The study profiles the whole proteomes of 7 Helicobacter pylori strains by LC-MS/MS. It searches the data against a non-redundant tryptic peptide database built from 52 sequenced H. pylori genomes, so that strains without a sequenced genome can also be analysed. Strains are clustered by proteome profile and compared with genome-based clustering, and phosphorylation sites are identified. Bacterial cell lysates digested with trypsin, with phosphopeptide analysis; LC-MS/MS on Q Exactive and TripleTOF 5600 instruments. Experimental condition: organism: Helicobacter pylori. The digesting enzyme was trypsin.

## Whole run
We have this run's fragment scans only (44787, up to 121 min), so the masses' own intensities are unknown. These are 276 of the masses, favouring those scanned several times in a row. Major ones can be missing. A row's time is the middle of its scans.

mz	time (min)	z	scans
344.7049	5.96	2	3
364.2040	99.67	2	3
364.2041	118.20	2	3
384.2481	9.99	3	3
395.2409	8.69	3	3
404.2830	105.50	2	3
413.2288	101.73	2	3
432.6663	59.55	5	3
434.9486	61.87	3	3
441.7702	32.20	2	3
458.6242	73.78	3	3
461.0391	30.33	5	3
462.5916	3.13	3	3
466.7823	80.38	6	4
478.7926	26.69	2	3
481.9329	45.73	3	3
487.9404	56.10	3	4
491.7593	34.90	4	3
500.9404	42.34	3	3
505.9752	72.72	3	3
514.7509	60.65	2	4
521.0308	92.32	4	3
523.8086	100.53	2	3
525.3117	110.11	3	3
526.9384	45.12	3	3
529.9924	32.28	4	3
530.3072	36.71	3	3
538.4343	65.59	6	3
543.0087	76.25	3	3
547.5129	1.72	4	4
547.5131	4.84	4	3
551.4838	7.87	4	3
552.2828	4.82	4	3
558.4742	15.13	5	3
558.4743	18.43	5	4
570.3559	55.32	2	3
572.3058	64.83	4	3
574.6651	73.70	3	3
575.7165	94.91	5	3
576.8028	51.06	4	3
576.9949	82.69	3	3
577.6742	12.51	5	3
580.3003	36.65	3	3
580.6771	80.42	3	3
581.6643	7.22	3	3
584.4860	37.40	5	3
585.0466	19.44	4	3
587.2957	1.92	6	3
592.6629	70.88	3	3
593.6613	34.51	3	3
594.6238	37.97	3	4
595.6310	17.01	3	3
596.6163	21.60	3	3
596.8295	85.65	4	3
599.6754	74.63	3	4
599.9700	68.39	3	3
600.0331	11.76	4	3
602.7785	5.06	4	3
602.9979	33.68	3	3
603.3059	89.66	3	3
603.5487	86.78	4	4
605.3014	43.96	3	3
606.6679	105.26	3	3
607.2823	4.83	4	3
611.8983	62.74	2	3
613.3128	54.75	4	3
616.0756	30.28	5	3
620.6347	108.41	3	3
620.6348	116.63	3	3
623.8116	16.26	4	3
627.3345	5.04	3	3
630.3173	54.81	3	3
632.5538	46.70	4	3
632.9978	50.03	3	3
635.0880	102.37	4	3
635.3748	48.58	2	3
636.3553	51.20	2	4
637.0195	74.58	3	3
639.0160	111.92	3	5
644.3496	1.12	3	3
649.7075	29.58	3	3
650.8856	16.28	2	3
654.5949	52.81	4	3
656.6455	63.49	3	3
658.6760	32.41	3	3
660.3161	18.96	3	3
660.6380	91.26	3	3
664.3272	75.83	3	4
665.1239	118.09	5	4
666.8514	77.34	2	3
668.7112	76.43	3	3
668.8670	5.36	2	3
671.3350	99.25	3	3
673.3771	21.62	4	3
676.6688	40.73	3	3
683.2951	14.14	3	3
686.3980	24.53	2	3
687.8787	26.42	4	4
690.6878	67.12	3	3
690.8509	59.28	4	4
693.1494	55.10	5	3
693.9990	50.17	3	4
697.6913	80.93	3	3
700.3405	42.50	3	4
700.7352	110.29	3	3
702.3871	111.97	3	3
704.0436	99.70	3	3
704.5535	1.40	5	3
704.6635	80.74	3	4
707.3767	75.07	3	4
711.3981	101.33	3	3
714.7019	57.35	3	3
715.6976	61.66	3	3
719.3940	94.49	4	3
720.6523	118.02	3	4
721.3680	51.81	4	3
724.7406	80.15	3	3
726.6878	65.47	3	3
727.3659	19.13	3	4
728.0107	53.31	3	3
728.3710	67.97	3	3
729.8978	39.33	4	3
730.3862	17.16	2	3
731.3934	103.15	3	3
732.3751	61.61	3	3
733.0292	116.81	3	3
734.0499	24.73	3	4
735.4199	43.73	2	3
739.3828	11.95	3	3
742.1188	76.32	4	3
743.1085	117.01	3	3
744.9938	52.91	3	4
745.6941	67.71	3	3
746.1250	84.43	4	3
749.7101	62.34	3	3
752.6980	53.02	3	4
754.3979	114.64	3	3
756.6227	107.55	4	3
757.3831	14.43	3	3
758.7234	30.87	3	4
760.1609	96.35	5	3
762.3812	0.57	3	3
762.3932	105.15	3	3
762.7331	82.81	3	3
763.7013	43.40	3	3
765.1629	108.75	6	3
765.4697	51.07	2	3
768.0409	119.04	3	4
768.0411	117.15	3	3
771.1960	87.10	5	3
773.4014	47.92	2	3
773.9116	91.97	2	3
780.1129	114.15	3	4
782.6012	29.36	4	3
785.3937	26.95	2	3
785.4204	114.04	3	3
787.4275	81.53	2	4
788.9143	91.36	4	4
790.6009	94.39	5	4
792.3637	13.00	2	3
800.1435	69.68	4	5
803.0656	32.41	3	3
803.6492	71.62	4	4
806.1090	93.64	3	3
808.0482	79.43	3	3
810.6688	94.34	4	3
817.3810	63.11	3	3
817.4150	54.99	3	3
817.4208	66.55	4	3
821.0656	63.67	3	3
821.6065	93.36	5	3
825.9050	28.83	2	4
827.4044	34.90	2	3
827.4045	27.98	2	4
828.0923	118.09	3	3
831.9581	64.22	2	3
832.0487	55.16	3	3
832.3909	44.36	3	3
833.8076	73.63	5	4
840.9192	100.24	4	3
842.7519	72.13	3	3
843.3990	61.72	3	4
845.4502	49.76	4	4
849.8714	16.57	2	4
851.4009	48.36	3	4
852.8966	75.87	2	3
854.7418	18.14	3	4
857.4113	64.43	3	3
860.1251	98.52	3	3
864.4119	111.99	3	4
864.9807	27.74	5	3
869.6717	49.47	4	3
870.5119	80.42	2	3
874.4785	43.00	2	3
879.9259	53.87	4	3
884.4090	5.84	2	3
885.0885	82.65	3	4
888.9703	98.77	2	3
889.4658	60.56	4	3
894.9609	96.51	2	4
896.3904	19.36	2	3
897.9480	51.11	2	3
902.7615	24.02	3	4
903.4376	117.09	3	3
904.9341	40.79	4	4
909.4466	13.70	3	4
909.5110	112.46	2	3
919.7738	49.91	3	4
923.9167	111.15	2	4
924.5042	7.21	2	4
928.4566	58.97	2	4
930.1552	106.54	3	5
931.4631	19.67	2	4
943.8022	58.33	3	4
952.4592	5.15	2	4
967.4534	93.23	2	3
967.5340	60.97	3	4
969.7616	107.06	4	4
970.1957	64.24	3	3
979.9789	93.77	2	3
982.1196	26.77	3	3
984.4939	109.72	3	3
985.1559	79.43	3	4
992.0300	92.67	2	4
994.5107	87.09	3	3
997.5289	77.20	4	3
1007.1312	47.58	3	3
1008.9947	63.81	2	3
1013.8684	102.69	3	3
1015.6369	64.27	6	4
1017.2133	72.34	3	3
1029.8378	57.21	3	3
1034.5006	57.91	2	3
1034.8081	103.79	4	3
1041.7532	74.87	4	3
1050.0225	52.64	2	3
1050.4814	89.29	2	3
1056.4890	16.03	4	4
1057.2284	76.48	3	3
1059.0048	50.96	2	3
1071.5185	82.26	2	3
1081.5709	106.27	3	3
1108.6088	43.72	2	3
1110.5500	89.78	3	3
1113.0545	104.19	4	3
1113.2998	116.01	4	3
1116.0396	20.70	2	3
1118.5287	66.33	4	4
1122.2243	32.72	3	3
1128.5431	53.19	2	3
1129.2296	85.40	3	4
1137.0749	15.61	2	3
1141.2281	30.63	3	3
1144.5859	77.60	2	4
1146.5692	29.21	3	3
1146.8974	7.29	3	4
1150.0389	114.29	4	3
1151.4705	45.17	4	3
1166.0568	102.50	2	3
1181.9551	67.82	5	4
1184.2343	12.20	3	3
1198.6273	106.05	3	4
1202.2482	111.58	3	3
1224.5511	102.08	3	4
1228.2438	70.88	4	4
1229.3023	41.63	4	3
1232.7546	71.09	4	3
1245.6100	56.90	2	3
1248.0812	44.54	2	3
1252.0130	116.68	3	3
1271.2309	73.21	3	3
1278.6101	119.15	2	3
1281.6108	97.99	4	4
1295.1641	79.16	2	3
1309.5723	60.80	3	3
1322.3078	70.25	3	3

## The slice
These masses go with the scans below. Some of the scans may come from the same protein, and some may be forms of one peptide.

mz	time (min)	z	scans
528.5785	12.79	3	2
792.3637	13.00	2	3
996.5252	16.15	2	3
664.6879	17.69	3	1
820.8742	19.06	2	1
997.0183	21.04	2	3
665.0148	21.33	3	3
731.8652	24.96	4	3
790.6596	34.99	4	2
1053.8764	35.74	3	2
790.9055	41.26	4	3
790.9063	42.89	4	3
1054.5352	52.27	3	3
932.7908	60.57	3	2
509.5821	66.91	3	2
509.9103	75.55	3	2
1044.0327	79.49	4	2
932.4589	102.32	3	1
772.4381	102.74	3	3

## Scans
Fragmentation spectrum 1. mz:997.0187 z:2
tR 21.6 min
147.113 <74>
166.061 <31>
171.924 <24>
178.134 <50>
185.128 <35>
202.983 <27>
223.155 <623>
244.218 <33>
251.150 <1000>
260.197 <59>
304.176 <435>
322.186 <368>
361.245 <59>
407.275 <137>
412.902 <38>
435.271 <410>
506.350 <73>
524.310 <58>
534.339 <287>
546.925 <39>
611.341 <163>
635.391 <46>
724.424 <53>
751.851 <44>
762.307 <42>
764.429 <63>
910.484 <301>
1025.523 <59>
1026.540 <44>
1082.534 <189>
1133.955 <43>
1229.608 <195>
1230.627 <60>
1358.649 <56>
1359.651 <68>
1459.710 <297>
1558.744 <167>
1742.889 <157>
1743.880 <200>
Peak assignments:
  147.11 y1 +K
  260.20 y2 +L
  361.25 y3 +T
  524.31 y4 +Y
  611.34 y5 +S
  724.42 y6 +L
  910.48 y8 +GE
  1025.52 y9 +N[Deamidated]
  1082.53 y10 +G
  1229.61 y11 +F
  1358.65 y12 +E
  1459.71 y13 +T
  1558.74 y14 +V
  1742.89 y16 +AL
  251.15 b2 +HL
  322.19 b3 +A
  435.27 b4 +L
  534.34 b5 +V
  635.39 b6 +T
  764.43 b7 +E
  304.18 b3-H2O
  223.16 a2
  407.28 a4
  506.35 a5
  185.13 int. LA
  1026.54 y9 isotope
  1230.63 y11 isotope
  1359.65 y12 isotope
  1743.88 y16 isotope
Leading candidate: HLALVTEFGN[Deamidated]GELSYTLK
Chance of being right: 98%
Protein: Cag pathogenicity island protein (cagA, Q9RF16)

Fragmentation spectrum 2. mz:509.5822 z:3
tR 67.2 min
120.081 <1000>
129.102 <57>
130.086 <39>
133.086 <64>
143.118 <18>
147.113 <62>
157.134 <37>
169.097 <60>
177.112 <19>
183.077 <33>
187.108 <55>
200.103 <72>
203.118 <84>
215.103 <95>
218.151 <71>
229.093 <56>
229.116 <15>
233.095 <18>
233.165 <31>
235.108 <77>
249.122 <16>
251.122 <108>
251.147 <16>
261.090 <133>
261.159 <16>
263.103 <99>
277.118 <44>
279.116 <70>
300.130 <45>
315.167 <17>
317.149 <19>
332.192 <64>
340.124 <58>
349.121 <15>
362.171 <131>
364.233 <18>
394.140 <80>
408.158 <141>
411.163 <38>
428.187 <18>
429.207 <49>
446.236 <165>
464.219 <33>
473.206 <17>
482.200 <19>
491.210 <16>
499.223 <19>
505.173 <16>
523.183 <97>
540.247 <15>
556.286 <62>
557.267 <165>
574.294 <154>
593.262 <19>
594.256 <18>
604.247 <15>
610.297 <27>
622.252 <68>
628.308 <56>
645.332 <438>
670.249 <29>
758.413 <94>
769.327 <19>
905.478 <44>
Peak assignments:
  147.11 y1 +K
  218.15 y2 +A
  332.19 y3 +N
  446.24 y4 +N
  574.29 y5 +Q
  645.33 y6 +A
  758.41 y7 +L
  905.48 y8 +F
  215.10 b2 +VD
  362.17 b3 +F
  622.25 b5 +ME
  769.33 b6 +F
  129.10 y1-H2O
  130.09 y1-NH3
  315.17 y3-NH3
  429.21 y4-NH3
  557.27 y5-NH3
  628.31 y6-NH3
  604.25 b5-H2O
  187.11 a2
  594.26 a5
  200.10 int. AQ
  229.09 int. NN
  233.10 int. ME-CO
  233.17 int. FL-CO
  235.11 int. DF-CO
  249.12 int. EF-CO
  251.12 int. FM-CO
  261.09 int. ME
  261.16 int. FL
  263.10 int. DF
  277.12 int. EF
  279.12 int. FM
  300.13 int. NNA
  394.14 int. DFM
  408.16 int. FME
  428.19 int. AQNN
  523.18 int. DFME
  120.08 Imm-F
Leading candidate: VDFMEFLAQNNAK
Chance of being right: 99%
Protein: Cag pathogenicity island protein (cagA, Q9RF16)

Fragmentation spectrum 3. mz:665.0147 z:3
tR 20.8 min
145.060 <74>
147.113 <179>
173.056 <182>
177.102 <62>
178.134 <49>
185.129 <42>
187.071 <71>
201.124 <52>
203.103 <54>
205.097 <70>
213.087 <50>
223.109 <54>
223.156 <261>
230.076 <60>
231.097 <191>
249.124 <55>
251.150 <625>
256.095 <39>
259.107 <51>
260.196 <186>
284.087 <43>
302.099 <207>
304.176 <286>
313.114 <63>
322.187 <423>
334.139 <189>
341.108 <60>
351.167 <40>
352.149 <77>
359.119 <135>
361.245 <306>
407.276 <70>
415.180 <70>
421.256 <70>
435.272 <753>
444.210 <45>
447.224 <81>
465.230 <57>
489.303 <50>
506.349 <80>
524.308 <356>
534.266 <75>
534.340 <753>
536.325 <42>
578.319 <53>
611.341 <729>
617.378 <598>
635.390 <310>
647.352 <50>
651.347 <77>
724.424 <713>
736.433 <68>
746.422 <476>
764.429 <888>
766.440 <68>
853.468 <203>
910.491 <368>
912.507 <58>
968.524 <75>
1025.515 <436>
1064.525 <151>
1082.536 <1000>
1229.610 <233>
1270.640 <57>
Same neutral mass as scan 1, at another charge. The peaks in common include that scan's y3, y4, y5, y6, y8, y9, y10 and y11.
Peak assignments:
  147.11 y1 +K
  260.20 y2 +L
  361.25 y3 +T
  524.31 y4 +Y
  611.34 y5 +S
  724.42 y6 +L
  853.47 y7 +E
  910.49 y8 +G
  1025.52 y9 +N[Deamidated]
  1082.54 y10 +G
  1229.61 y11 +F
  251.15 b2 +HL
  322.19 b3 +A
  435.27 b4 +L
  534.34 b5 +V
  635.39 b6 +T
  764.43 b7 +E
  968.52 b9 +FG
  1064.53 y10-H2O
  304.18 b3-H2O
  617.38 b6-H2O
  746.42 b7-H2O
  223.16 a2
  407.28 a4
  506.35 a5
  736.43 a7
  145.06 int. GN[Deamidated]-CO
  173.06 int. GN[Deamidated]
  177.10 int. FG-CO
  185.13 int. LA
  187.07 int. GE
  201.12 int. VT
  203.10 int. TE-CO
  205.10 int. FG
  213.09 int. TE-H2O
  230.08 int. GN[Deamidated]G
  231.10 int. TE
  284.09 int. N[Deamidated]GE-H2O
  302.10 int. N[Deamidated]GE
  334.14 int. EFG
  352.15 int. SYT
  359.12 int. GN[Deamidated]GE
  415.18 int. N[Deamidated]GEL
  465.23 int. LSYT
Leading candidate: HLALVTEFGN[Deamidated]GELSYTLK
Chance of being right: 99%
Protein: Cag pathogenicity island protein (cagA, Q9RF16)

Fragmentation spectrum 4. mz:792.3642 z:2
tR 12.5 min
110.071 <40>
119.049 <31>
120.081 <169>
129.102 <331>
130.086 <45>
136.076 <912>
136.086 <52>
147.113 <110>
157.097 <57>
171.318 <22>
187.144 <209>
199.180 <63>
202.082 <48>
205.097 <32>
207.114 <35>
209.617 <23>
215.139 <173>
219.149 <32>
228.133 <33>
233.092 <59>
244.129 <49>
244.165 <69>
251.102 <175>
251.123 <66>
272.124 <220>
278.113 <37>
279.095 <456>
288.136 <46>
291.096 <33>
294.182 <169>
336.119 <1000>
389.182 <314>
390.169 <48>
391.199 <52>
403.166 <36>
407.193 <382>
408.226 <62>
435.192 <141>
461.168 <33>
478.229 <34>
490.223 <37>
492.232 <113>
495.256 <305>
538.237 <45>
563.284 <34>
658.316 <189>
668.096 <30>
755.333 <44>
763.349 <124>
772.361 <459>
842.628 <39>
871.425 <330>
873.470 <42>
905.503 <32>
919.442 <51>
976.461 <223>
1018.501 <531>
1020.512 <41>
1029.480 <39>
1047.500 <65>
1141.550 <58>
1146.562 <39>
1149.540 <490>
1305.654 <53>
Peak assignments:
  147.11 y1 +K
  294.18 y2 +F
  408.23 y3 +N
  495.26 y4 +S
  658.32 y5 +Y
  772.36 y6 +N
  871.43 y7 +V
  1018.50 y8 +F
  1149.54 y9 +M
  279.10 b2 +YD
  336.12 b3 +G
  435.19 b4 +V
  129.10 y1-H2O
  130.09 y1-NH3
  391.20 y3-NH3
  478.23 y4-NH3
  755.33 y6-NH3
  251.10 a2
  407.19 a4
  157.10 int. GV
  202.08 int. SN
  272.12 int. DGV
  278.11 int. NY
  288.14 int. GVM
  403.17 int. DGVM
  120.08 Imm-F
  136.08 Imm-Y
Leading candidate: YDGVMFVNYSNFK
Chance of being right: 99%
Protein: Cag pathogenicity island protein (cagA, Q9RF16)
Further peaks fit a co-eluting peptide: FGVSATPTVVAGAAVAGGVAAESEEK, charge 3, m/z 792.41; its peaks: b2 205.10, y4 492.23, b6 563.28, y7 763.35, y9 919.44, y10 976.46, y11 1047.50, y12 1146.56

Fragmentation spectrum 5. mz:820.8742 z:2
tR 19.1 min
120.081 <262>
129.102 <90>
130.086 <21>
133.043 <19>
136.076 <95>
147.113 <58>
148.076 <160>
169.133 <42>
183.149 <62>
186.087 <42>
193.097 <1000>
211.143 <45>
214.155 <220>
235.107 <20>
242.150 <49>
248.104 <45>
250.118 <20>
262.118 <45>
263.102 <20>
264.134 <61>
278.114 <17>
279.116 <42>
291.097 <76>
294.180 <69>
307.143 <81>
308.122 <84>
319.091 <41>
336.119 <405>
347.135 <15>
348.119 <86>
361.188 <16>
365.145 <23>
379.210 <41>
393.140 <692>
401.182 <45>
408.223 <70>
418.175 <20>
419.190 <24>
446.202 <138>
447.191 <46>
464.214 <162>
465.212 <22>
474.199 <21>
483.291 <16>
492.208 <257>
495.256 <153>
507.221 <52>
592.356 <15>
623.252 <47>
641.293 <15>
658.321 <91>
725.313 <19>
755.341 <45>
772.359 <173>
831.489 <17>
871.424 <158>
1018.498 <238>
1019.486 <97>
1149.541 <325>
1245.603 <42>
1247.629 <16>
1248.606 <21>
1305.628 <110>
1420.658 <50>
Compared with scan 4, the neutral mass is about 57.02 Da heavier. Shared peaks include that scan's y2, y3, y4, y5, y6, y7, y8 and y9. Moved by the same mass: that scan's b2 to 336.12, b3 to 393.14, b4 to 492.21.
Peak assignments:
  147.11 y1 +K
  294.18 y2 +F
  408.22 y3 +N
  495.26 y4 +S
  658.32 y5 +Y
  772.36 y6 +N
  871.42 y7 +V
  1018.50 y8 +F
  1149.54 y9 +M
  1248.61 y10 +V
  1305.63 y11 +G
  1420.66 y12 +D
  336.12 b2 +[Carbamidomethyl]-YD
  393.14 b3 +G
  492.21 b4 +V
  623.25 b5 +M
  129.10 y1-H2O
  130.09 y1-NH3
  641.29 y5-NH3
  755.34 y6-NH3
  474.20 b4-H2O
  193.10 a1
  308.12 a2
  365.15 a3
  464.21 a4
  250.12 int. NY-CO
  262.12 int. NF
  278.11 int. NY
  279.12 int. MF
  361.19 int. FVN
  120.08 Imm-F
  136.08 Imm-Y
  465.21 a4 isotope
  1019.49 y8 isotope
Leading candidate: [Carbamidomethyl]-YDGVMFVNYSNFK
Chance of being right: 85%
Protein: Cag pathogenicity island protein (cagA, Q9RF16)

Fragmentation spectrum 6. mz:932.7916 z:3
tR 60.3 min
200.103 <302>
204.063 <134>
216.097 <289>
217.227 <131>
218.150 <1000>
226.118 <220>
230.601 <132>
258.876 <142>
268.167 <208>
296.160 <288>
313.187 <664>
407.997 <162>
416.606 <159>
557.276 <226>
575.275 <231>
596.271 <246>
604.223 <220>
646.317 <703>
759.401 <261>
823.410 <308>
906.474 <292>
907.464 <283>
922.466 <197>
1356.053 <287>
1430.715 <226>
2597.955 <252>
Peak assignments:
  218.15 y2 +AK
  575.28 y5 +QNN[Deamidated]
  646.32 y6 +A
  759.40 y7 +L
  906.47 y8 +F
  200.10 b2 +QA
  313.19 b3 +L
  296.16 b3-NH3
  216.10 int. SQ
  907.46 y8 isotope
Leading candidate: QALSQEEIQNKVDFMEFLAQNN[Deamidated]AK
Chance of being right: 80%
Lower-ranked matches: QALSQEEIQNKVDFMEFLAQN[Deamidated]NAK (5%)
Same sequence; the site is what is uncertain.
Protein: Cag pathogenicity island protein (cagA, Q9RF16)

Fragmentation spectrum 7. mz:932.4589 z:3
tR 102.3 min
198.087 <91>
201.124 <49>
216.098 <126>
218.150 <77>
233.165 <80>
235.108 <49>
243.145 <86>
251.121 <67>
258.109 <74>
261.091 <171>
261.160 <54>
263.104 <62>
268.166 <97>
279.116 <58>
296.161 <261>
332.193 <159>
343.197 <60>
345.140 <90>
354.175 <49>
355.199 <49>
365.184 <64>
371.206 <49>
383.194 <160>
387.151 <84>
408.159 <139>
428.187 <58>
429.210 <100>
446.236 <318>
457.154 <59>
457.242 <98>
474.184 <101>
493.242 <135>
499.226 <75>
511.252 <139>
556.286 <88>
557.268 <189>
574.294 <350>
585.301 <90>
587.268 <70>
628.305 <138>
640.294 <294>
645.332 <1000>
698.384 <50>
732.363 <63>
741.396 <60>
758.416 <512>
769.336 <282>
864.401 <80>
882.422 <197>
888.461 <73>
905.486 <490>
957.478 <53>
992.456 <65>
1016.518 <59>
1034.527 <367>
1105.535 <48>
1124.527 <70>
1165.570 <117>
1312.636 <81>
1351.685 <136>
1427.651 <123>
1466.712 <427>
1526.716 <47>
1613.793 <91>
Against scan 2, the neutral mass is about 1268.63 Da heavier. Recurring here: that scan's y2, y3, y4, y5, y6, y7 and y8.
Peak assignments:
  218.15 y2 +AK
  332.19 y3 +N
  446.24 y4 +N
  574.29 y5 +Q
  645.33 y6 +A
  758.42 y7 +L
  905.49 y8 +F
  1034.53 y9 +E
  1165.57 y10 +M
  1312.64 y11 +F
  1427.65 y12 +D
  201.12 y2-NH3
  429.21 y4-NH3
  557.27 y5-NH3
  628.31 y6-NH3
  741.40 y7-NH3
  888.46 y8-NH3
  1016.52 y9-H2O
  296.16 b3-NH3
  383.19 b4-NH3
  511.25 b5-NH3
  640.29 b6-NH3
  769.34 b7-NH3
  882.42 b8-NH3
  1124.53 b10-NH3
  1351.69 b12-NH3
  1466.71 b13-NH3
  1613.79 b14-NH3
  198.09 int. SQ-H2O
  216.10 int. SQ
  233.17 int. FL-CO
  235.11 int. DF-CO
  243.15 int. NK
  251.12 int. FM-CO
  258.11 int. QE
  261.09 int. ME
  261.16 int. FL
  263.10 int. DF
  279.12 int. FM
  343.20 int. KVD
  345.14 int. SQE
  371.21 int. QNK
  387.15 int. QEE
  408.16 int. FME
  428.19 int. AQNN
  457.24 int. NKVD
  474.18 int. SQEE
Leading candidate: QALSQEEIQNKVDFMEFLAQNNAK
Chance of being right: 99%
Protein: Cag pathogenicity island protein (cagA, Q9RF16)

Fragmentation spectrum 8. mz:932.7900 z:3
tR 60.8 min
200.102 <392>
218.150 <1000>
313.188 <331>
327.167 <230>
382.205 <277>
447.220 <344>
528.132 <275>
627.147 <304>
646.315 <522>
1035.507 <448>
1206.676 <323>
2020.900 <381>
Compared with scan 7, the neutral mass is about 0.99 Da heavier. Shared peaks include that scan's y2. Shifted by that mass: that scan's y4 to 447.22, y6 to 646.32, y9 to 1035.51.
Peak assignments:
  218.15 y2 +AK
  447.22 y4 +NN[Deamidated]
  646.32 y6 +AQ
  1035.51 y9 +EFL
  200.10 b2 +QA
  313.19 b3 +L
  382.21 b4-H2O
Leading candidate: QALSQEEIQNKVDFMEFLAQNN[Deamidated]AK
Chance of being right: 80%
Lower-ranked matches: QALSQEEIQNKVDFMEFLAQN[Deamidated]NAK (10%)
Same sequence; the site is what is uncertain.
Protein: Cag pathogenicity island protein (cagA, Q9RF16)

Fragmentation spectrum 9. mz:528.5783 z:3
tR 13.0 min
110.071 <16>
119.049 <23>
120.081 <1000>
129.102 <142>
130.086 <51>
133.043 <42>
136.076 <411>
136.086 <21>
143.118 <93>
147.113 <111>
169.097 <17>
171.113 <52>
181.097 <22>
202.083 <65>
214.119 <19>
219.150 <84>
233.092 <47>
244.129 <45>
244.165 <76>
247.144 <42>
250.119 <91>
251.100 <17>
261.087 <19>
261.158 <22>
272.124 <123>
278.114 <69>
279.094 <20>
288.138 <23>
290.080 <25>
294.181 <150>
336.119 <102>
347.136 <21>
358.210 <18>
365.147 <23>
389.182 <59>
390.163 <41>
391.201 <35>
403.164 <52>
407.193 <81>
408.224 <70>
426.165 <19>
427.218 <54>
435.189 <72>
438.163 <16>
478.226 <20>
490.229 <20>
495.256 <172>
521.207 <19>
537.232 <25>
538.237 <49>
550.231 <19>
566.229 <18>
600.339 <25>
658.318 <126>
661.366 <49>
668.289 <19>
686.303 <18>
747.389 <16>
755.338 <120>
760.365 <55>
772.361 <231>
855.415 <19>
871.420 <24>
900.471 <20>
Same neutral mass as scan 4, in a different charge state. Shared peaks include scan 4's b4, y1, y2, y3, y4, y5, y6 and y7.
Peak assignments:
  147.11 y1 +K
  294.18 y2 +F
  408.22 y3 +N
  495.26 y4 +S
  658.32 y5 +Y
  772.36 y6 +N
  871.42 y7 +V
  279.09 b2 +YD
  336.12 b3 +G
  435.19 b4 +V
  566.23 b5 +M
  129.10 y1-H2O
  130.09 y1-NH3
  391.20 y3-NH3
  478.23 y4-NH3
  755.34 y6-NH3
  427.22 y7-H2O++
  261.09 b2-H2O
  251.10 a2
  407.19 a4
  538.24 a5
  202.08 int. SN
  214.12 int. VN
  219.15 int. FV-CO
  247.14 int. FV
  250.12 int. NY-CO
  272.12 int. DGV
  278.11 int. NY
  288.14 int. GVM
  347.14 int. NYS-H2O
  365.15 int. NYS
  403.16 int. DGVM
  120.08 Imm-F
  136.08 Imm-Y
Leading candidate: YDGVMFVNYSNFK
Chance of being right: 99%
Protein: Cag pathogenicity island protein (cagA, Q9RF16)

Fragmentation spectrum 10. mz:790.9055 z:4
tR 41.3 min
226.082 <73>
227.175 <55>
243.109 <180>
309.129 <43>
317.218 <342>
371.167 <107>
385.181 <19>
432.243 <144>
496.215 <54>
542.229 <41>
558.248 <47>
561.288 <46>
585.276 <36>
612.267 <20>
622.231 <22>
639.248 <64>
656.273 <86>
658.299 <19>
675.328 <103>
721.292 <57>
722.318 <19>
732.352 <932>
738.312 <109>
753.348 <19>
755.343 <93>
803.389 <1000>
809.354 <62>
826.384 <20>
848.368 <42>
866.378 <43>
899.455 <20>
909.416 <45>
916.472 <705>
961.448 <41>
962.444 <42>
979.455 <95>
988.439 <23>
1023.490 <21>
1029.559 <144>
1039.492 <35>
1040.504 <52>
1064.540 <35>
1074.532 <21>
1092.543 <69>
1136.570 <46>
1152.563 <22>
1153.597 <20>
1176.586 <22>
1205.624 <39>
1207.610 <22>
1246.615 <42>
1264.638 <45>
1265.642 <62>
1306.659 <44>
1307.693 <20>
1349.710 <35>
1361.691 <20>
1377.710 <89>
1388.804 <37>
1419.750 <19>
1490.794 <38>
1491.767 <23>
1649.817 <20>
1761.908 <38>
Peak assignments:
  317.22 y3 +GIK
  432.24 y4 +D
  561.29 y5 +E
  675.33 y6 +N
  732.35 y7 +G
  803.39 y8 +A
  916.47 y9 +I
  1029.56 y10 +I
  243.11 b2 +NQ
  371.17 b3 +Q
  542.23 b5 +GN
  656.27 b6 +N
  755.34 b7 +V
  826.38 b8 +A
  1040.50 b10 +TL
  1153.60 b11 +I
  658.30 y6-NH3
  899.46 y9-NH3
  226.08 b2-NH3
  639.25 b6-NH3
  738.31 b7-NH3
  809.35 b8-NH3
  909.42 b9-H2O
  1023.49 b10-NH3
  1136.57 b11-NH3
  1205.62 b24-H2O++
  227.18 int. LI
  385.18 int. GNNV
Leading candidate: NQQGNNVATLINAHLNNGSGLIIAGNEDGIK selected as M+1
Chance of being right: 90%
Protein: Cag pathogenicity island protein (cagA, Q9RF16)

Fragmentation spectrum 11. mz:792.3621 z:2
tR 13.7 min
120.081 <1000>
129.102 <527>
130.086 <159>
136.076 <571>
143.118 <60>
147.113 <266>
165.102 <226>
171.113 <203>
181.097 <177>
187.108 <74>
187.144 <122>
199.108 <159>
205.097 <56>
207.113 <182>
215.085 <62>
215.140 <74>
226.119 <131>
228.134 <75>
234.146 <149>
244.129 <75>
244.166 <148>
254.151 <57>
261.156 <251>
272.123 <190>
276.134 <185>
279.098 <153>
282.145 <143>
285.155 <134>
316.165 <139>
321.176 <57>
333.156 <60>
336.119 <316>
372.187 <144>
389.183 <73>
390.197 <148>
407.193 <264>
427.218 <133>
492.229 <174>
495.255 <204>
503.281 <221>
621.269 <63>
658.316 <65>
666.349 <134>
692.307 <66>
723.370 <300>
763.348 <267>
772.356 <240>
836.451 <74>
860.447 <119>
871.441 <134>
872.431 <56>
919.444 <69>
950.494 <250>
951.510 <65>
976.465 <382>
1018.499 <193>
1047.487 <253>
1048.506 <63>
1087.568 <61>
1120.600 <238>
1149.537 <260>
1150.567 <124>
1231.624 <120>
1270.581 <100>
The same neutral mass as scan 9, at another charge. The peaks in common include scan 9's b2, b3, y1, y4, y5 and y6.
Peak assignments:
  147.11 y1 +K
  495.26 y4 +SNF
  658.32 y5 +Y
  772.36 y6 +N
  1018.50 y8 +FV
  1149.54 y9 +M
  279.10 b2 +YD
  336.12 b3 +G
  129.10 y1-H2O
  130.09 y1-NH3
  427.22 y7-H2O++
  272.12 int. DGV
  492.23 int. MFVN
  120.08 Imm-F
  136.08 Imm-Y
Leading candidate: YDGVMFVNYSNFK
Chance of being right: 98%
Protein: Cag pathogenicity island protein (cagA, Q9RF16)

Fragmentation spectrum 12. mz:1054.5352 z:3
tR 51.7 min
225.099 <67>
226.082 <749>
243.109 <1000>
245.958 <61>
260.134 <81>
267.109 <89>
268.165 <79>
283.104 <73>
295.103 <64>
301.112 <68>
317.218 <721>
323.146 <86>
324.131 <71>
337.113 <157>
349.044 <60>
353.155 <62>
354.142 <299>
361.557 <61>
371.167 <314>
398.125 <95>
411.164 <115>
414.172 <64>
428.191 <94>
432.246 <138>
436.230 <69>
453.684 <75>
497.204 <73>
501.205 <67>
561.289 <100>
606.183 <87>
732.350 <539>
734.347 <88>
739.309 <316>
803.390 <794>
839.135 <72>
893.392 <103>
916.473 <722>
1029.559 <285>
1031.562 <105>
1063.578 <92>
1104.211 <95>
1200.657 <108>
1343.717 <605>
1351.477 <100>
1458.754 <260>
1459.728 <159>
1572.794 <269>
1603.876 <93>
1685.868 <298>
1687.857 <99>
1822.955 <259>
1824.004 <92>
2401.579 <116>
Peak assignments:
  317.22 y3 +GIK
  432.25 y4 +D
  561.29 y5 +E
  732.35 y7 +GN
  803.39 y8 +A
  916.47 y9 +I
  1029.56 y10 +I
  1343.72 y14
  1458.75 y15 +N[Deamidated]
  1572.79 y16 +N
  1685.87 y17 +L
  226.08 b2-H2O
  354.14 b3-H2O
  411.16 b4-H2O
  739.31 b7-NH3
  243.11 int. AGN
  283.10 int. GNE-H2O
  301.11 int. GNE
  323.15 int. NAH
  414.17 int. QGNN
  428.19 int. QQGN
  436.23 int. INAH
Leading candidate: DQQGNNVATLINAHLNN[Deamidated]GSGLIIAGNEDGIK
Chance of being right: 85%
Protein: Cag pathogenicity island protein (cagA, Q9RF16) (or a close relative)

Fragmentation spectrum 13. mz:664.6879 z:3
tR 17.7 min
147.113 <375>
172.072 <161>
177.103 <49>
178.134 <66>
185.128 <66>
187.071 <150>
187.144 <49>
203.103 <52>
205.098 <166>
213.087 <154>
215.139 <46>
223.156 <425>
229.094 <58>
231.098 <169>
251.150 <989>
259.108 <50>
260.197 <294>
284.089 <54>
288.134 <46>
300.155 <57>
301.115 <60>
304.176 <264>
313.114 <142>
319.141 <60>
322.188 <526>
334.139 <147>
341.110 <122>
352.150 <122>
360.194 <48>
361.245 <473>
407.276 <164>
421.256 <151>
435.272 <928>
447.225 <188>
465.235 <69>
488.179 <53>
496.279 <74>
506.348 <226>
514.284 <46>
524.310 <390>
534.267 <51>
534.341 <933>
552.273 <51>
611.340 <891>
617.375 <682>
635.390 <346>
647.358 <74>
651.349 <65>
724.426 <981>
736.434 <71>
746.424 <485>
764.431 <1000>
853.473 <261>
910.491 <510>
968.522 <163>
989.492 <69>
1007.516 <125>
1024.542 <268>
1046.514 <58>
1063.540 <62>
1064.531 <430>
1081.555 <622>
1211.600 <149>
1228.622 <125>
Relative to scan 3, this peptide measures about 0.98 Da lighter. Shared peaks include scan 3's y1, y2, y3, y4, y5, y6, y7 and y8. Moved by the same mass: scan 3's y9 to 1024.54, y10 to 1081.56, y11 to 1228.62.
Peak assignments:
  147.11 y1 +K
  260.20 y2 +L
  361.25 y3 +T
  524.31 y4 +Y
  611.34 y5 +S
  724.43 y6 +L
  853.47 y7 +E
  910.49 y8 +G
  1024.54 y9 +N
  1081.56 y10 +G
  1228.62 y11 +F
  251.15 b2 +HL
  322.19 b3 +A
  435.27 b4 +L
  534.34 b5 +V
  635.39 b6 +T
  764.43 b7 +E
  968.52 b9 +FG
  1063.54 y10-H2O
  1211.60 y11-NH3
  304.18 b3-H2O
  617.38 b6-H2O
  746.42 b7-H2O
  223.16 a2
  407.28 a4
  506.35 a5
  736.43 a7
  172.07 int. GN
  177.10 int. FG-CO
  185.13 int. LA
  187.07 int. GE
  187.14 int. TL-CO
  203.10 int. TE-CO
  205.10 int. FG
  213.09 int. TE-H2O
  215.14 int. TL
  229.09 int. GNG
  231.10 int. TE
  300.16 int. GEL
  301.12 int. NGE
  319.14 int. FGN
  334.14 int. EFG
  352.15 int. SYT
  465.24 int. LSYT
Leading candidate: HLALVTEFGNGELSYTLK
Chance of being right: 99%
Protein: Cag pathogenicity island protein (cagA, Q9RF16)

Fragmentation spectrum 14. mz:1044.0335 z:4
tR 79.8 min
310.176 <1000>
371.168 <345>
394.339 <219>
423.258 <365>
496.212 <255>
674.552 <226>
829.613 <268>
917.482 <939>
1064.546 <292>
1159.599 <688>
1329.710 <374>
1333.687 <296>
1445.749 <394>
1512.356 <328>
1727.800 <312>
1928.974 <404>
Peak assignments:
  310.18 y2 +YK
  423.26 y3 +L
  917.48 y7
  1159.60 y9 +KN
  1329.71 y11 +GI
  1928.97 y17
  1727.80 y15-NH3
Leading candidate: DQQGNNVATLINAHLNNGSGLIIAGNEDGIKNPSFYLYK
Chance of being right: 20%
Lower-ranked matches: NQQGNNVATLINAHLNN[Deamidated]GSGLIIAGNEDGIKNPSFYLYK (15%); NQQGNNVATLINAHLNNGSGLIIAGNEDGIKNPSFYLYK selected as M+1 (5%); NQQGNNVATIINAHLNNGSGLIIAGNEDGIKNPSFYLYK selected as M+1 (5%)

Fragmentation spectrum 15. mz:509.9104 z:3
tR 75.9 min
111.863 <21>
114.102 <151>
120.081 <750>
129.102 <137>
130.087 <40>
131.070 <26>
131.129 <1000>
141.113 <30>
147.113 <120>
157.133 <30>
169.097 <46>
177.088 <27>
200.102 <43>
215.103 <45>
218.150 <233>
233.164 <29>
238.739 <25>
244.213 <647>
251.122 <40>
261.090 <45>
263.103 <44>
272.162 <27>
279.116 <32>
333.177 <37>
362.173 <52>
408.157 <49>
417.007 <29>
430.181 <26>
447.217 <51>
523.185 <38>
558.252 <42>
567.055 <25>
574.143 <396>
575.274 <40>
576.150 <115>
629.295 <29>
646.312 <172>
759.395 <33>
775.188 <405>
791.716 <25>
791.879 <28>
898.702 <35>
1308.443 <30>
Relative to scan 2, this peptide measures about 0.98 Da heavier. The peaks in common include that scan's b2, b3, y1 and y2. Moved by the same mass: that scan's y3 to 333.18, y4 to 447.22, y5 to 575.27, y6 to 646.31, y7 to 759.40.
Peak assignments:
  147.11 y1 +K
  218.15 y2 +A
  333.18 y3 +N[Deamidated]
  447.22 y4 +N
  575.27 y5 +Q
  646.31 y6 +A
  759.40 y7 +L
  215.10 b2 +VD
  362.17 b3 +F
  129.10 y1-H2O
  130.09 y1-NH3
  430.18 y4-NH3
  558.25 y5-NH3
  629.30 y6-NH3
  408.16 int. FME
  523.19 int. DFME
  120.08 Imm-F
Leading candidate: VDFMEFLAQNN[Deamidated]AK
Chance of being right: 95%
Protein: Cag pathogenicity island protein (cagA, Q9RF16)

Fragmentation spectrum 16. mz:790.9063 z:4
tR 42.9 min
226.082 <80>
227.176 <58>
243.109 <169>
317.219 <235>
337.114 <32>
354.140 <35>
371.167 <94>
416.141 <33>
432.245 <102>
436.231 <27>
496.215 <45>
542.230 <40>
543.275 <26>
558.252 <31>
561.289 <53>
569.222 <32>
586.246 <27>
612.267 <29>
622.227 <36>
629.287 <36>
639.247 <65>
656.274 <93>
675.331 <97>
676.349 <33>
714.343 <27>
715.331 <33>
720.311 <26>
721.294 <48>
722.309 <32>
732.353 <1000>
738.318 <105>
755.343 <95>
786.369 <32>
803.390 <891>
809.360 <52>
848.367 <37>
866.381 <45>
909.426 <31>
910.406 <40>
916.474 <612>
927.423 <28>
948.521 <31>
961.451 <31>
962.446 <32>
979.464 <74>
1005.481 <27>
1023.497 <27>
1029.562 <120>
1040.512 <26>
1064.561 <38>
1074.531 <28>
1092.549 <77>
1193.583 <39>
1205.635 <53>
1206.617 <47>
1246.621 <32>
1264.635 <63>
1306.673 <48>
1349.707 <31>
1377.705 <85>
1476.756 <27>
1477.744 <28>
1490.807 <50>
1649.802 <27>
Peak assignments:
  317.22 y3 +GIK
  432.25 y4 +D
  561.29 y5 +E
  675.33 y6 +N
  732.35 y7 +G
  803.39 y8 +A
  916.47 y9 +I
  1029.56 y10 +I
  243.11 b2 +NQ
  371.17 b3 +Q
  542.23 b5 +GN
  656.27 b6 +N
  755.34 b7 +V
  927.42 b9 +AT
  1040.51 b10 +L
  543.28 y5-H2O
  714.34 y7-H2O
  715.33 y7-NH3
  786.37 y8-NH3
  226.08 b2-NH3
  354.14 b3-NH3
  639.25 b6-NH3
  738.32 b7-NH3
  809.36 b8-NH3
  909.43 b9-H2O
  910.41 b9-NH3
  1205.64 b24-H2O++
  227.18 int. LI
  416.14 int. GNED
  436.23 int. INAH
Leading candidate: NQQGNNVATLINAHLNNGSGLIIAGNEDGIK selected as M+1
Chance of being right: 90%
Protein: Cag pathogenicity island protein (cagA, Q9RF16)

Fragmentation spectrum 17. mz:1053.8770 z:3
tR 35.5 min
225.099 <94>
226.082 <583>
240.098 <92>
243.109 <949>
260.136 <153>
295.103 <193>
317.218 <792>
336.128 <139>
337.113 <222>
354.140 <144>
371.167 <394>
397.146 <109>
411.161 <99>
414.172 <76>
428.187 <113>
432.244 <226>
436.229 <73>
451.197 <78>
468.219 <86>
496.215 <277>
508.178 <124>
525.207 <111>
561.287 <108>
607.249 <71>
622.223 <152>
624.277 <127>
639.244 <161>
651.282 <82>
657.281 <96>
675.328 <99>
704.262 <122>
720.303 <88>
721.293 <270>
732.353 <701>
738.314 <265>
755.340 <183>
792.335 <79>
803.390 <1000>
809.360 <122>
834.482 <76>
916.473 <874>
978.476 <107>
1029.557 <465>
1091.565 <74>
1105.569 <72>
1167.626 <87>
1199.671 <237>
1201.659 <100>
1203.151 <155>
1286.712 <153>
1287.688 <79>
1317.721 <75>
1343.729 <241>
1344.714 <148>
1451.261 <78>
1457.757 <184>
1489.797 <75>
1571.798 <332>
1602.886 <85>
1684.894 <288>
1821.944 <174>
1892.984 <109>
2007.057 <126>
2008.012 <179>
Peak assignments:
  317.22 y3 +GIK
  432.24 y4 +D
  561.29 y5 +E
  675.33 y6 +N
  732.35 y7 +G
  803.39 y8 +A
  916.47 y9 +I
  1029.56 y10 +I
  1199.67 y12 +GL
  1343.73 y14 +GS
  1457.76 y15 +N
  1571.80 y16 +N
  1684.89 y17 +L
  1821.94 y18 +H
  1892.98 y19 +A
  1167.63 y23++
  1203.15 y24++ +A
  243.11 b2 +NQ
  371.17 b3 +Q
  428.19 b4 +G
  755.34 b7 +NNV
  225.10 b2-H2O
  226.08 b2-NH3
  354.14 b3-NH3
  411.16 b4-NH3
  525.21 b5-NH3
  639.24 b6-NH3
  738.31 b7-NH3
  809.36 b8-NH3
  414.17 int. QGNN
  436.23 int. INAH
  1344.71 y14 isotope
Leading candidate: NQQGNNVATLINAHLNNGSGLIIAGNEDGIK
Chance of being right: 50%
Lower-ranked matches: NQQGNNVATIINAHLNNGSGLIIAGNEDGIK (50%)
These differ only by I and L, which have the same mass.
Protein: Cag pathogenicity island protein (cagA, Q9RF16)

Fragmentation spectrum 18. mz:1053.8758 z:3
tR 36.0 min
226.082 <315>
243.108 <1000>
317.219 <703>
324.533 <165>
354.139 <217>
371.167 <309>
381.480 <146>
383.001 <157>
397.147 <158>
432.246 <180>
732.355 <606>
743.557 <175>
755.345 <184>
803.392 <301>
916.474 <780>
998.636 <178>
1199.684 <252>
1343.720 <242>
Peak assignments:
  317.22 y3 +GIK
  432.25 y4 +D
  732.36 y7 +GNE
  803.39 y8 +A
  916.47 y9 +I
  1343.72 y14
  243.11 b2 +NQ
  371.17 b3 +Q
  755.35 b7
  226.08 b2-NH3
  354.14 b3-NH3
Leading candidate: NQQGNNVATLINAHLNNGSGLIIAGNEDGIK
Chance of being right: 45%
Lower-ranked matches: NQQGNNVATIINAHLNNGSGLIIAGNEDGIK (45%)
These differ only by I and L, which have the same mass.
Protein: Cag pathogenicity island protein (cagA, Q9RF16)

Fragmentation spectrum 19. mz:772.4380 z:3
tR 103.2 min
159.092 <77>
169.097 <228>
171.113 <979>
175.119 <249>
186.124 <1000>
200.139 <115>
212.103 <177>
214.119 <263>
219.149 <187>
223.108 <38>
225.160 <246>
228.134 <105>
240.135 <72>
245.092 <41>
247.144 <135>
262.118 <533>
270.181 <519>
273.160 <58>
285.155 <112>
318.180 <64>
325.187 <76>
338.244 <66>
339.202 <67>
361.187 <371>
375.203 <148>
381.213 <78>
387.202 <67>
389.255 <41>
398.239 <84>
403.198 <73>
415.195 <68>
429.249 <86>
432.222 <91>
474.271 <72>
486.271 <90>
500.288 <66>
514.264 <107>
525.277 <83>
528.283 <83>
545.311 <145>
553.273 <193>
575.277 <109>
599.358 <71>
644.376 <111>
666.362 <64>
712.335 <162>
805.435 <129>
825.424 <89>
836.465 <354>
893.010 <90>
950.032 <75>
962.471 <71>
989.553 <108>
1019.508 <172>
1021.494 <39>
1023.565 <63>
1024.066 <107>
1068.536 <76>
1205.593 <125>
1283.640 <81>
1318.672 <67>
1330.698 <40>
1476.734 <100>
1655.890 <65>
Peak assignments:
  175.12 y1 +R
  836.47 y14++
  893.01 y15++ +L
  950.03 y16++ +N
  1023.57 y17++ +F
  171.11 b2 +VA
  270.18 b3 +V
  644.38 b6 +FNL
  805.44 y6-NH3
  989.55 y8-NH3
  514.26 b5-NH3
  318.18 int. AVF
  325.19 int. NLP
  361.19 int. VFN
  375.20 int. FNL
  432.22 int. AVFN
  474.27 int. VFNL
  553.27 int. PNLNN
  666.36 int. PNLNNL
  1024.07 y17++ isotope
Leading candidate: VAVFNLPNLNNLAITNYIRR
Chance of being right: 45%
Lower-ranked matches: VAVFNLPNLNNLAITNYLRR (45%)
These differ only by I and L, which have the same mass.
Protein: Cag pathogenicity island protein (cagA, Q9RF16)

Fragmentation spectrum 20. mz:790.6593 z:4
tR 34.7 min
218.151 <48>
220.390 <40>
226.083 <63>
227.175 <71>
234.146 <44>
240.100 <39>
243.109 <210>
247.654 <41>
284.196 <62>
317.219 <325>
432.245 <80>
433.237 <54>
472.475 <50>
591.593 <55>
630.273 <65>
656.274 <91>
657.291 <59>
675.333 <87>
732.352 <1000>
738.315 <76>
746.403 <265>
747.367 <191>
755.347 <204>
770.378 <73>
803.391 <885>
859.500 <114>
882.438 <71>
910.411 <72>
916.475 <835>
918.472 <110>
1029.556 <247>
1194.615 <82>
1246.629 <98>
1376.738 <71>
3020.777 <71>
Peak assignments:
  317.22 y3 +GIK
  432.25 y4 +D
  675.33 y6 +NE
  732.35 y7 +G
  803.39 y8 +A
  916.48 y9 +I
  1029.56 y10 +I
  243.11 b2 +NQ
  656.27 b6
  755.35 b7 +V
  226.08 b2-NH3
  738.32 b7-NH3
  910.41 b9-NH3
  227.18 int. LI
  284.20 int. GLI
Leading candidate: NQQGNNVATLINAHLNNGSGLIIAGNEDGIK
Chance of being right: 45%
Lower-ranked matches: NQQGNNVATIINAHLNNGSGLIIAGNEDGIK (45%)
These differ only by I and L, which have the same mass.
Protein: Cag pathogenicity island protein (cagA, Q9RF16)

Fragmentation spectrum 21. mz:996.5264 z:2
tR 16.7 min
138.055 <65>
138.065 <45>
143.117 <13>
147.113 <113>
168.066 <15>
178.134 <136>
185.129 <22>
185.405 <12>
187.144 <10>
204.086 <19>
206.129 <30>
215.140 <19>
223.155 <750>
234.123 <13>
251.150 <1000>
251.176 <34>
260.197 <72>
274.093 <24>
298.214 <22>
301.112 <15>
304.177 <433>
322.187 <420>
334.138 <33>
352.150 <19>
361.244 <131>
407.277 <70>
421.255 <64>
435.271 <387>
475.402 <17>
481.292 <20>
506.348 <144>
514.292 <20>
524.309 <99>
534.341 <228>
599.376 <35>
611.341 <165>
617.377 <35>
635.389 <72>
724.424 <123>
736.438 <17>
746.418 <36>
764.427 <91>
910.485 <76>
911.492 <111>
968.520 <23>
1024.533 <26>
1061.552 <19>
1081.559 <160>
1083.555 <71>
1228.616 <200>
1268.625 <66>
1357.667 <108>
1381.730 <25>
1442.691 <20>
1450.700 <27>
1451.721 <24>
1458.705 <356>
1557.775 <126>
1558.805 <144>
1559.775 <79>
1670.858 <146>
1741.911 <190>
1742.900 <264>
Same neutral mass as scan 13, in a different charge state. The peaks in common include that scan's y3, y4, y5, y6, y8, y9, y10 and y11.
Peak assignments:
  147.11 y1 +K
  260.20 y2 +L
  361.24 y3 +T
  524.31 y4 +Y
  611.34 y5 +S
  724.42 y6 +L
  910.49 y8 +GE
  1024.53 y9 +N
  1081.56 y10 +G
  1228.62 y11 +F
  1357.67 y12 +E
  1458.71 y13 +T
  1557.78 y14 +V
  1670.86 y15 +L
  1741.91 y16 +A
  251.15 b2 +HL
  322.19 b3 +A
  435.27 b4 +L
  534.34 b5 +V
  635.39 b6 +T
  764.43 b7 +E
  911.49 b8 +F
  968.52 b9 +G
  1268.63 b12 +NGE
  1381.73 b13 +L
  304.18 b3-H2O
  617.38 b6-H2O
  746.42 b7-H2O
  1451.72 b14-NH3
  223.16 a2
  407.28 a4
  506.35 a5
  736.44 a7
  185.13 int. LA
  187.14 int. TL-CO
  215.14 int. TL
  298.21 int. LAL
  301.11 int. NGE
  334.14 int. EFG
  352.15 int. SYT
  1742.90 y16 isotope
Leading candidate: HLALVTEFGNGELSYTLK
Chance of being right: 99%
Protein: Cag pathogenicity island protein (cagA, Q9RF16)

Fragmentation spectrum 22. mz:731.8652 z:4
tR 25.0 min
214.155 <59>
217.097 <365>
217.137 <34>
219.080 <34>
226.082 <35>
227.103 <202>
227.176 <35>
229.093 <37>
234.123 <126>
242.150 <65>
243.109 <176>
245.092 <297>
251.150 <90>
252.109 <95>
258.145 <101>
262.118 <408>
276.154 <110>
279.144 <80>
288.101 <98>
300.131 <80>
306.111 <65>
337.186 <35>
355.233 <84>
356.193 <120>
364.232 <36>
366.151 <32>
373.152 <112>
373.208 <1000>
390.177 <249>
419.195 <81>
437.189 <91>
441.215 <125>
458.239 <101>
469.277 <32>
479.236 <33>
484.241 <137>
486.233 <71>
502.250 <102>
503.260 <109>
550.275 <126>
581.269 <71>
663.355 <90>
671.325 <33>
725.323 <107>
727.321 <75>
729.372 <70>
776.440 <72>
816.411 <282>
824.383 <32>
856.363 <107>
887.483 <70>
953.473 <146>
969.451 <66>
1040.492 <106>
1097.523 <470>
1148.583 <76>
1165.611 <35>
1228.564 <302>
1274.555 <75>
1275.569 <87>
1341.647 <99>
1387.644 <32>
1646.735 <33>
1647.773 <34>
Peak assignments:
  276.15 y2 +EK
  373.21 y3 +P
  502.25 y4 +E
  729.37 y6 +NI
  816.41 y7 +S
  953.47 y8 +H
  1040.49 y9 +S
  1097.52 y10 +G
  1228.56 y11 +M
  1341.65 y12 +L
  671.33 y12++
  1646.74 y15 +SSM
  262.12 b2 +FN
  390.18 b3 +Q
  503.26 b4 +L
  1165.61 b10
  258.15 y2-H2O
  484.24 y4-H2O
  245.09 b2-NH3
  373.15 b3-NH3
  486.23 b4-NH3
  1148.58 b10-NH3
  234.12 a2
  214.16 int. QL-CO
  219.08 int. SM
  227.10 int. EP
  227.18 int. LL
  229.09 int. NN
  242.15 int. QL
  243.11 int. NQ
  251.15 int. IH
  252.11 int. HN
  288.10 int. SSM-H2O
  300.13 int. NNA
  306.11 int. SSM
  355.23 int. QLL
  356.19 int. NQL
  364.23 int. LIH
  366.15 int. HNN
  419.20 int. LSSM
  437.19 int. HNNA
  469.28 int. NQLL
  479.24 int. IHNN
Leading candidate: FNQLLIHNNALSSMLMGSHSNIEPEK
Chance of being right: 99%
Protein: Cag pathogenicity island protein (cagA, Q9RF16)

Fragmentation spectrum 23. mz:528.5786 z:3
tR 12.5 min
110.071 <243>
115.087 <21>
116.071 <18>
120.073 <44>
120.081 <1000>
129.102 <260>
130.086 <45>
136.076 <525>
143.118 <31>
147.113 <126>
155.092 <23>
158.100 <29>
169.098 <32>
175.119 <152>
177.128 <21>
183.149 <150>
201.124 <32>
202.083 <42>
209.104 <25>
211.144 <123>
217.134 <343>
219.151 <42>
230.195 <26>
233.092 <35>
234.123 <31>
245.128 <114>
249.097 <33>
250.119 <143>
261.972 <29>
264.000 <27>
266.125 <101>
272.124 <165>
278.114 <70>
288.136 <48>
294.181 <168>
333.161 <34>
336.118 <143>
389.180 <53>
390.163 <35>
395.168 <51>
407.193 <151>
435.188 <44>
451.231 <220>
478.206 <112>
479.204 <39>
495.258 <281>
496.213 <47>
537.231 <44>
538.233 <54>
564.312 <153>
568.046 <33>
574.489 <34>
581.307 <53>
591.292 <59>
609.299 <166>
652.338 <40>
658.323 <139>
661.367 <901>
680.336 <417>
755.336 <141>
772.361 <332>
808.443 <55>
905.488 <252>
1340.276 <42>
The same neutral mass as scan 4, in a different charge state and at about the same time. Recurring here: scan 4's b3, b4, y1, y2, y4, y5 and y6.
Peak assignments:
  147.11 y1 +K
  294.18 y2 +F
  495.26 y4 +SN
  658.32 y5 +Y
  772.36 y6 +N
  336.12 b3 +YDG
  435.19 b4 +V
  129.10 y1-H2O
  130.09 y1-NH3
  755.34 y6-NH3
  407.19 a4
  272.12 int. DGV
  288.14 int. GVM
  120.08 Imm-F
  136.08 Imm-Y
Leading candidate: YDGVMFVNYSNFK
Chance of being right: 99%
Protein: Cag pathogenicity island protein (cagA, Q9RF16)
Further peaks fit a co-eluting peptide: HQETLAPFPLFER, charge 3, m/z 528.95; its peaks: y1 175.12, b2 266.13, b3 395.17, y3 451.23, b4 496.21, y4 564.31, b5 609.30, y5 661.37, b6 680.34, y6 808.44, y7 905.49

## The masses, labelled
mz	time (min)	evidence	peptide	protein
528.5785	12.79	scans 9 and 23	YDGVMFVNYSNFK	cagA
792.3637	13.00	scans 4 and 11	YDGVMFVNYSNFK	cagA
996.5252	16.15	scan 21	HLALVTEFGNGELSYTLK	cagA
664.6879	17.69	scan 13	HLALVTEFGNGELSYTLK	cagA
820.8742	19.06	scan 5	[Carbamidomethyl]-YDGVMFVNYSNFK	cagA
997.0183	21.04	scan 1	HLALVTEFGN[Deamidated]GELSYTLK	cagA
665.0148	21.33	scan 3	HLALVTEFGN[Deamidated]GELSYTLK	cagA
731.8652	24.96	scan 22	FNQLLIHNNALSSMLMGSHSNIEPEK	cagA
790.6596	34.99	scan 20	NQQGNNVATLINAHLNNGSGLIIAGNEDGIK (I or L uncertain)	cagA
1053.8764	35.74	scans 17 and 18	NQQGNNVATLINAHLNNGSGLIIAGNEDGIK (I or L uncertain)	cagA
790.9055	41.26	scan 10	NQQGNNVATLINAHLNNGSGLIIAGNEDGIK selected as M+1	cagA
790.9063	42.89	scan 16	NQQGNNVATLINAHLNNGSGLIIAGNEDGIK selected as M+1	cagA
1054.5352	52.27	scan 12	DQQGNNVATLINAHLNN[Deamidated]GSGLIIAGNEDGIK	cagA (or a close relative)
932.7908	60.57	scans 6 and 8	QALSQEEIQNKVDFMEFLAQNN[Deamidated]AK (site uncertain)	cagA
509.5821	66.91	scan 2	VDFMEFLAQNNAK	cagA
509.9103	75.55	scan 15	VDFMEFLAQNN[Deamidated]AK	cagA
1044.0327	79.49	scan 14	DQQGNNVATLINAHLNNGSGLIIAGNEDGIKNPSFYLYK (only a guess)	-
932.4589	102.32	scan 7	QALSQEEIQNKVDFMEFLAQNNAK	cagA
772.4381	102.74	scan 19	VAVFNLPNLNNLAITNYIRR (I or L uncertain)	cagA

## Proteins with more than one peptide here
- Scans 1, 2, 3, 4, 5, 6, 7, 8, 9, 10, 11, 12, 13, 15, 16, 17, 18, 19, 20, 21, 22 and 23: 8 peptides of Cag pathogenicity island protein (cagA, Q9RF16). These scans cover residues 290-315, 340-370, 387-410, 455-472, 496-508 and 536-555 of its 1173 residues. 1 of the peptides could also come from a close relative.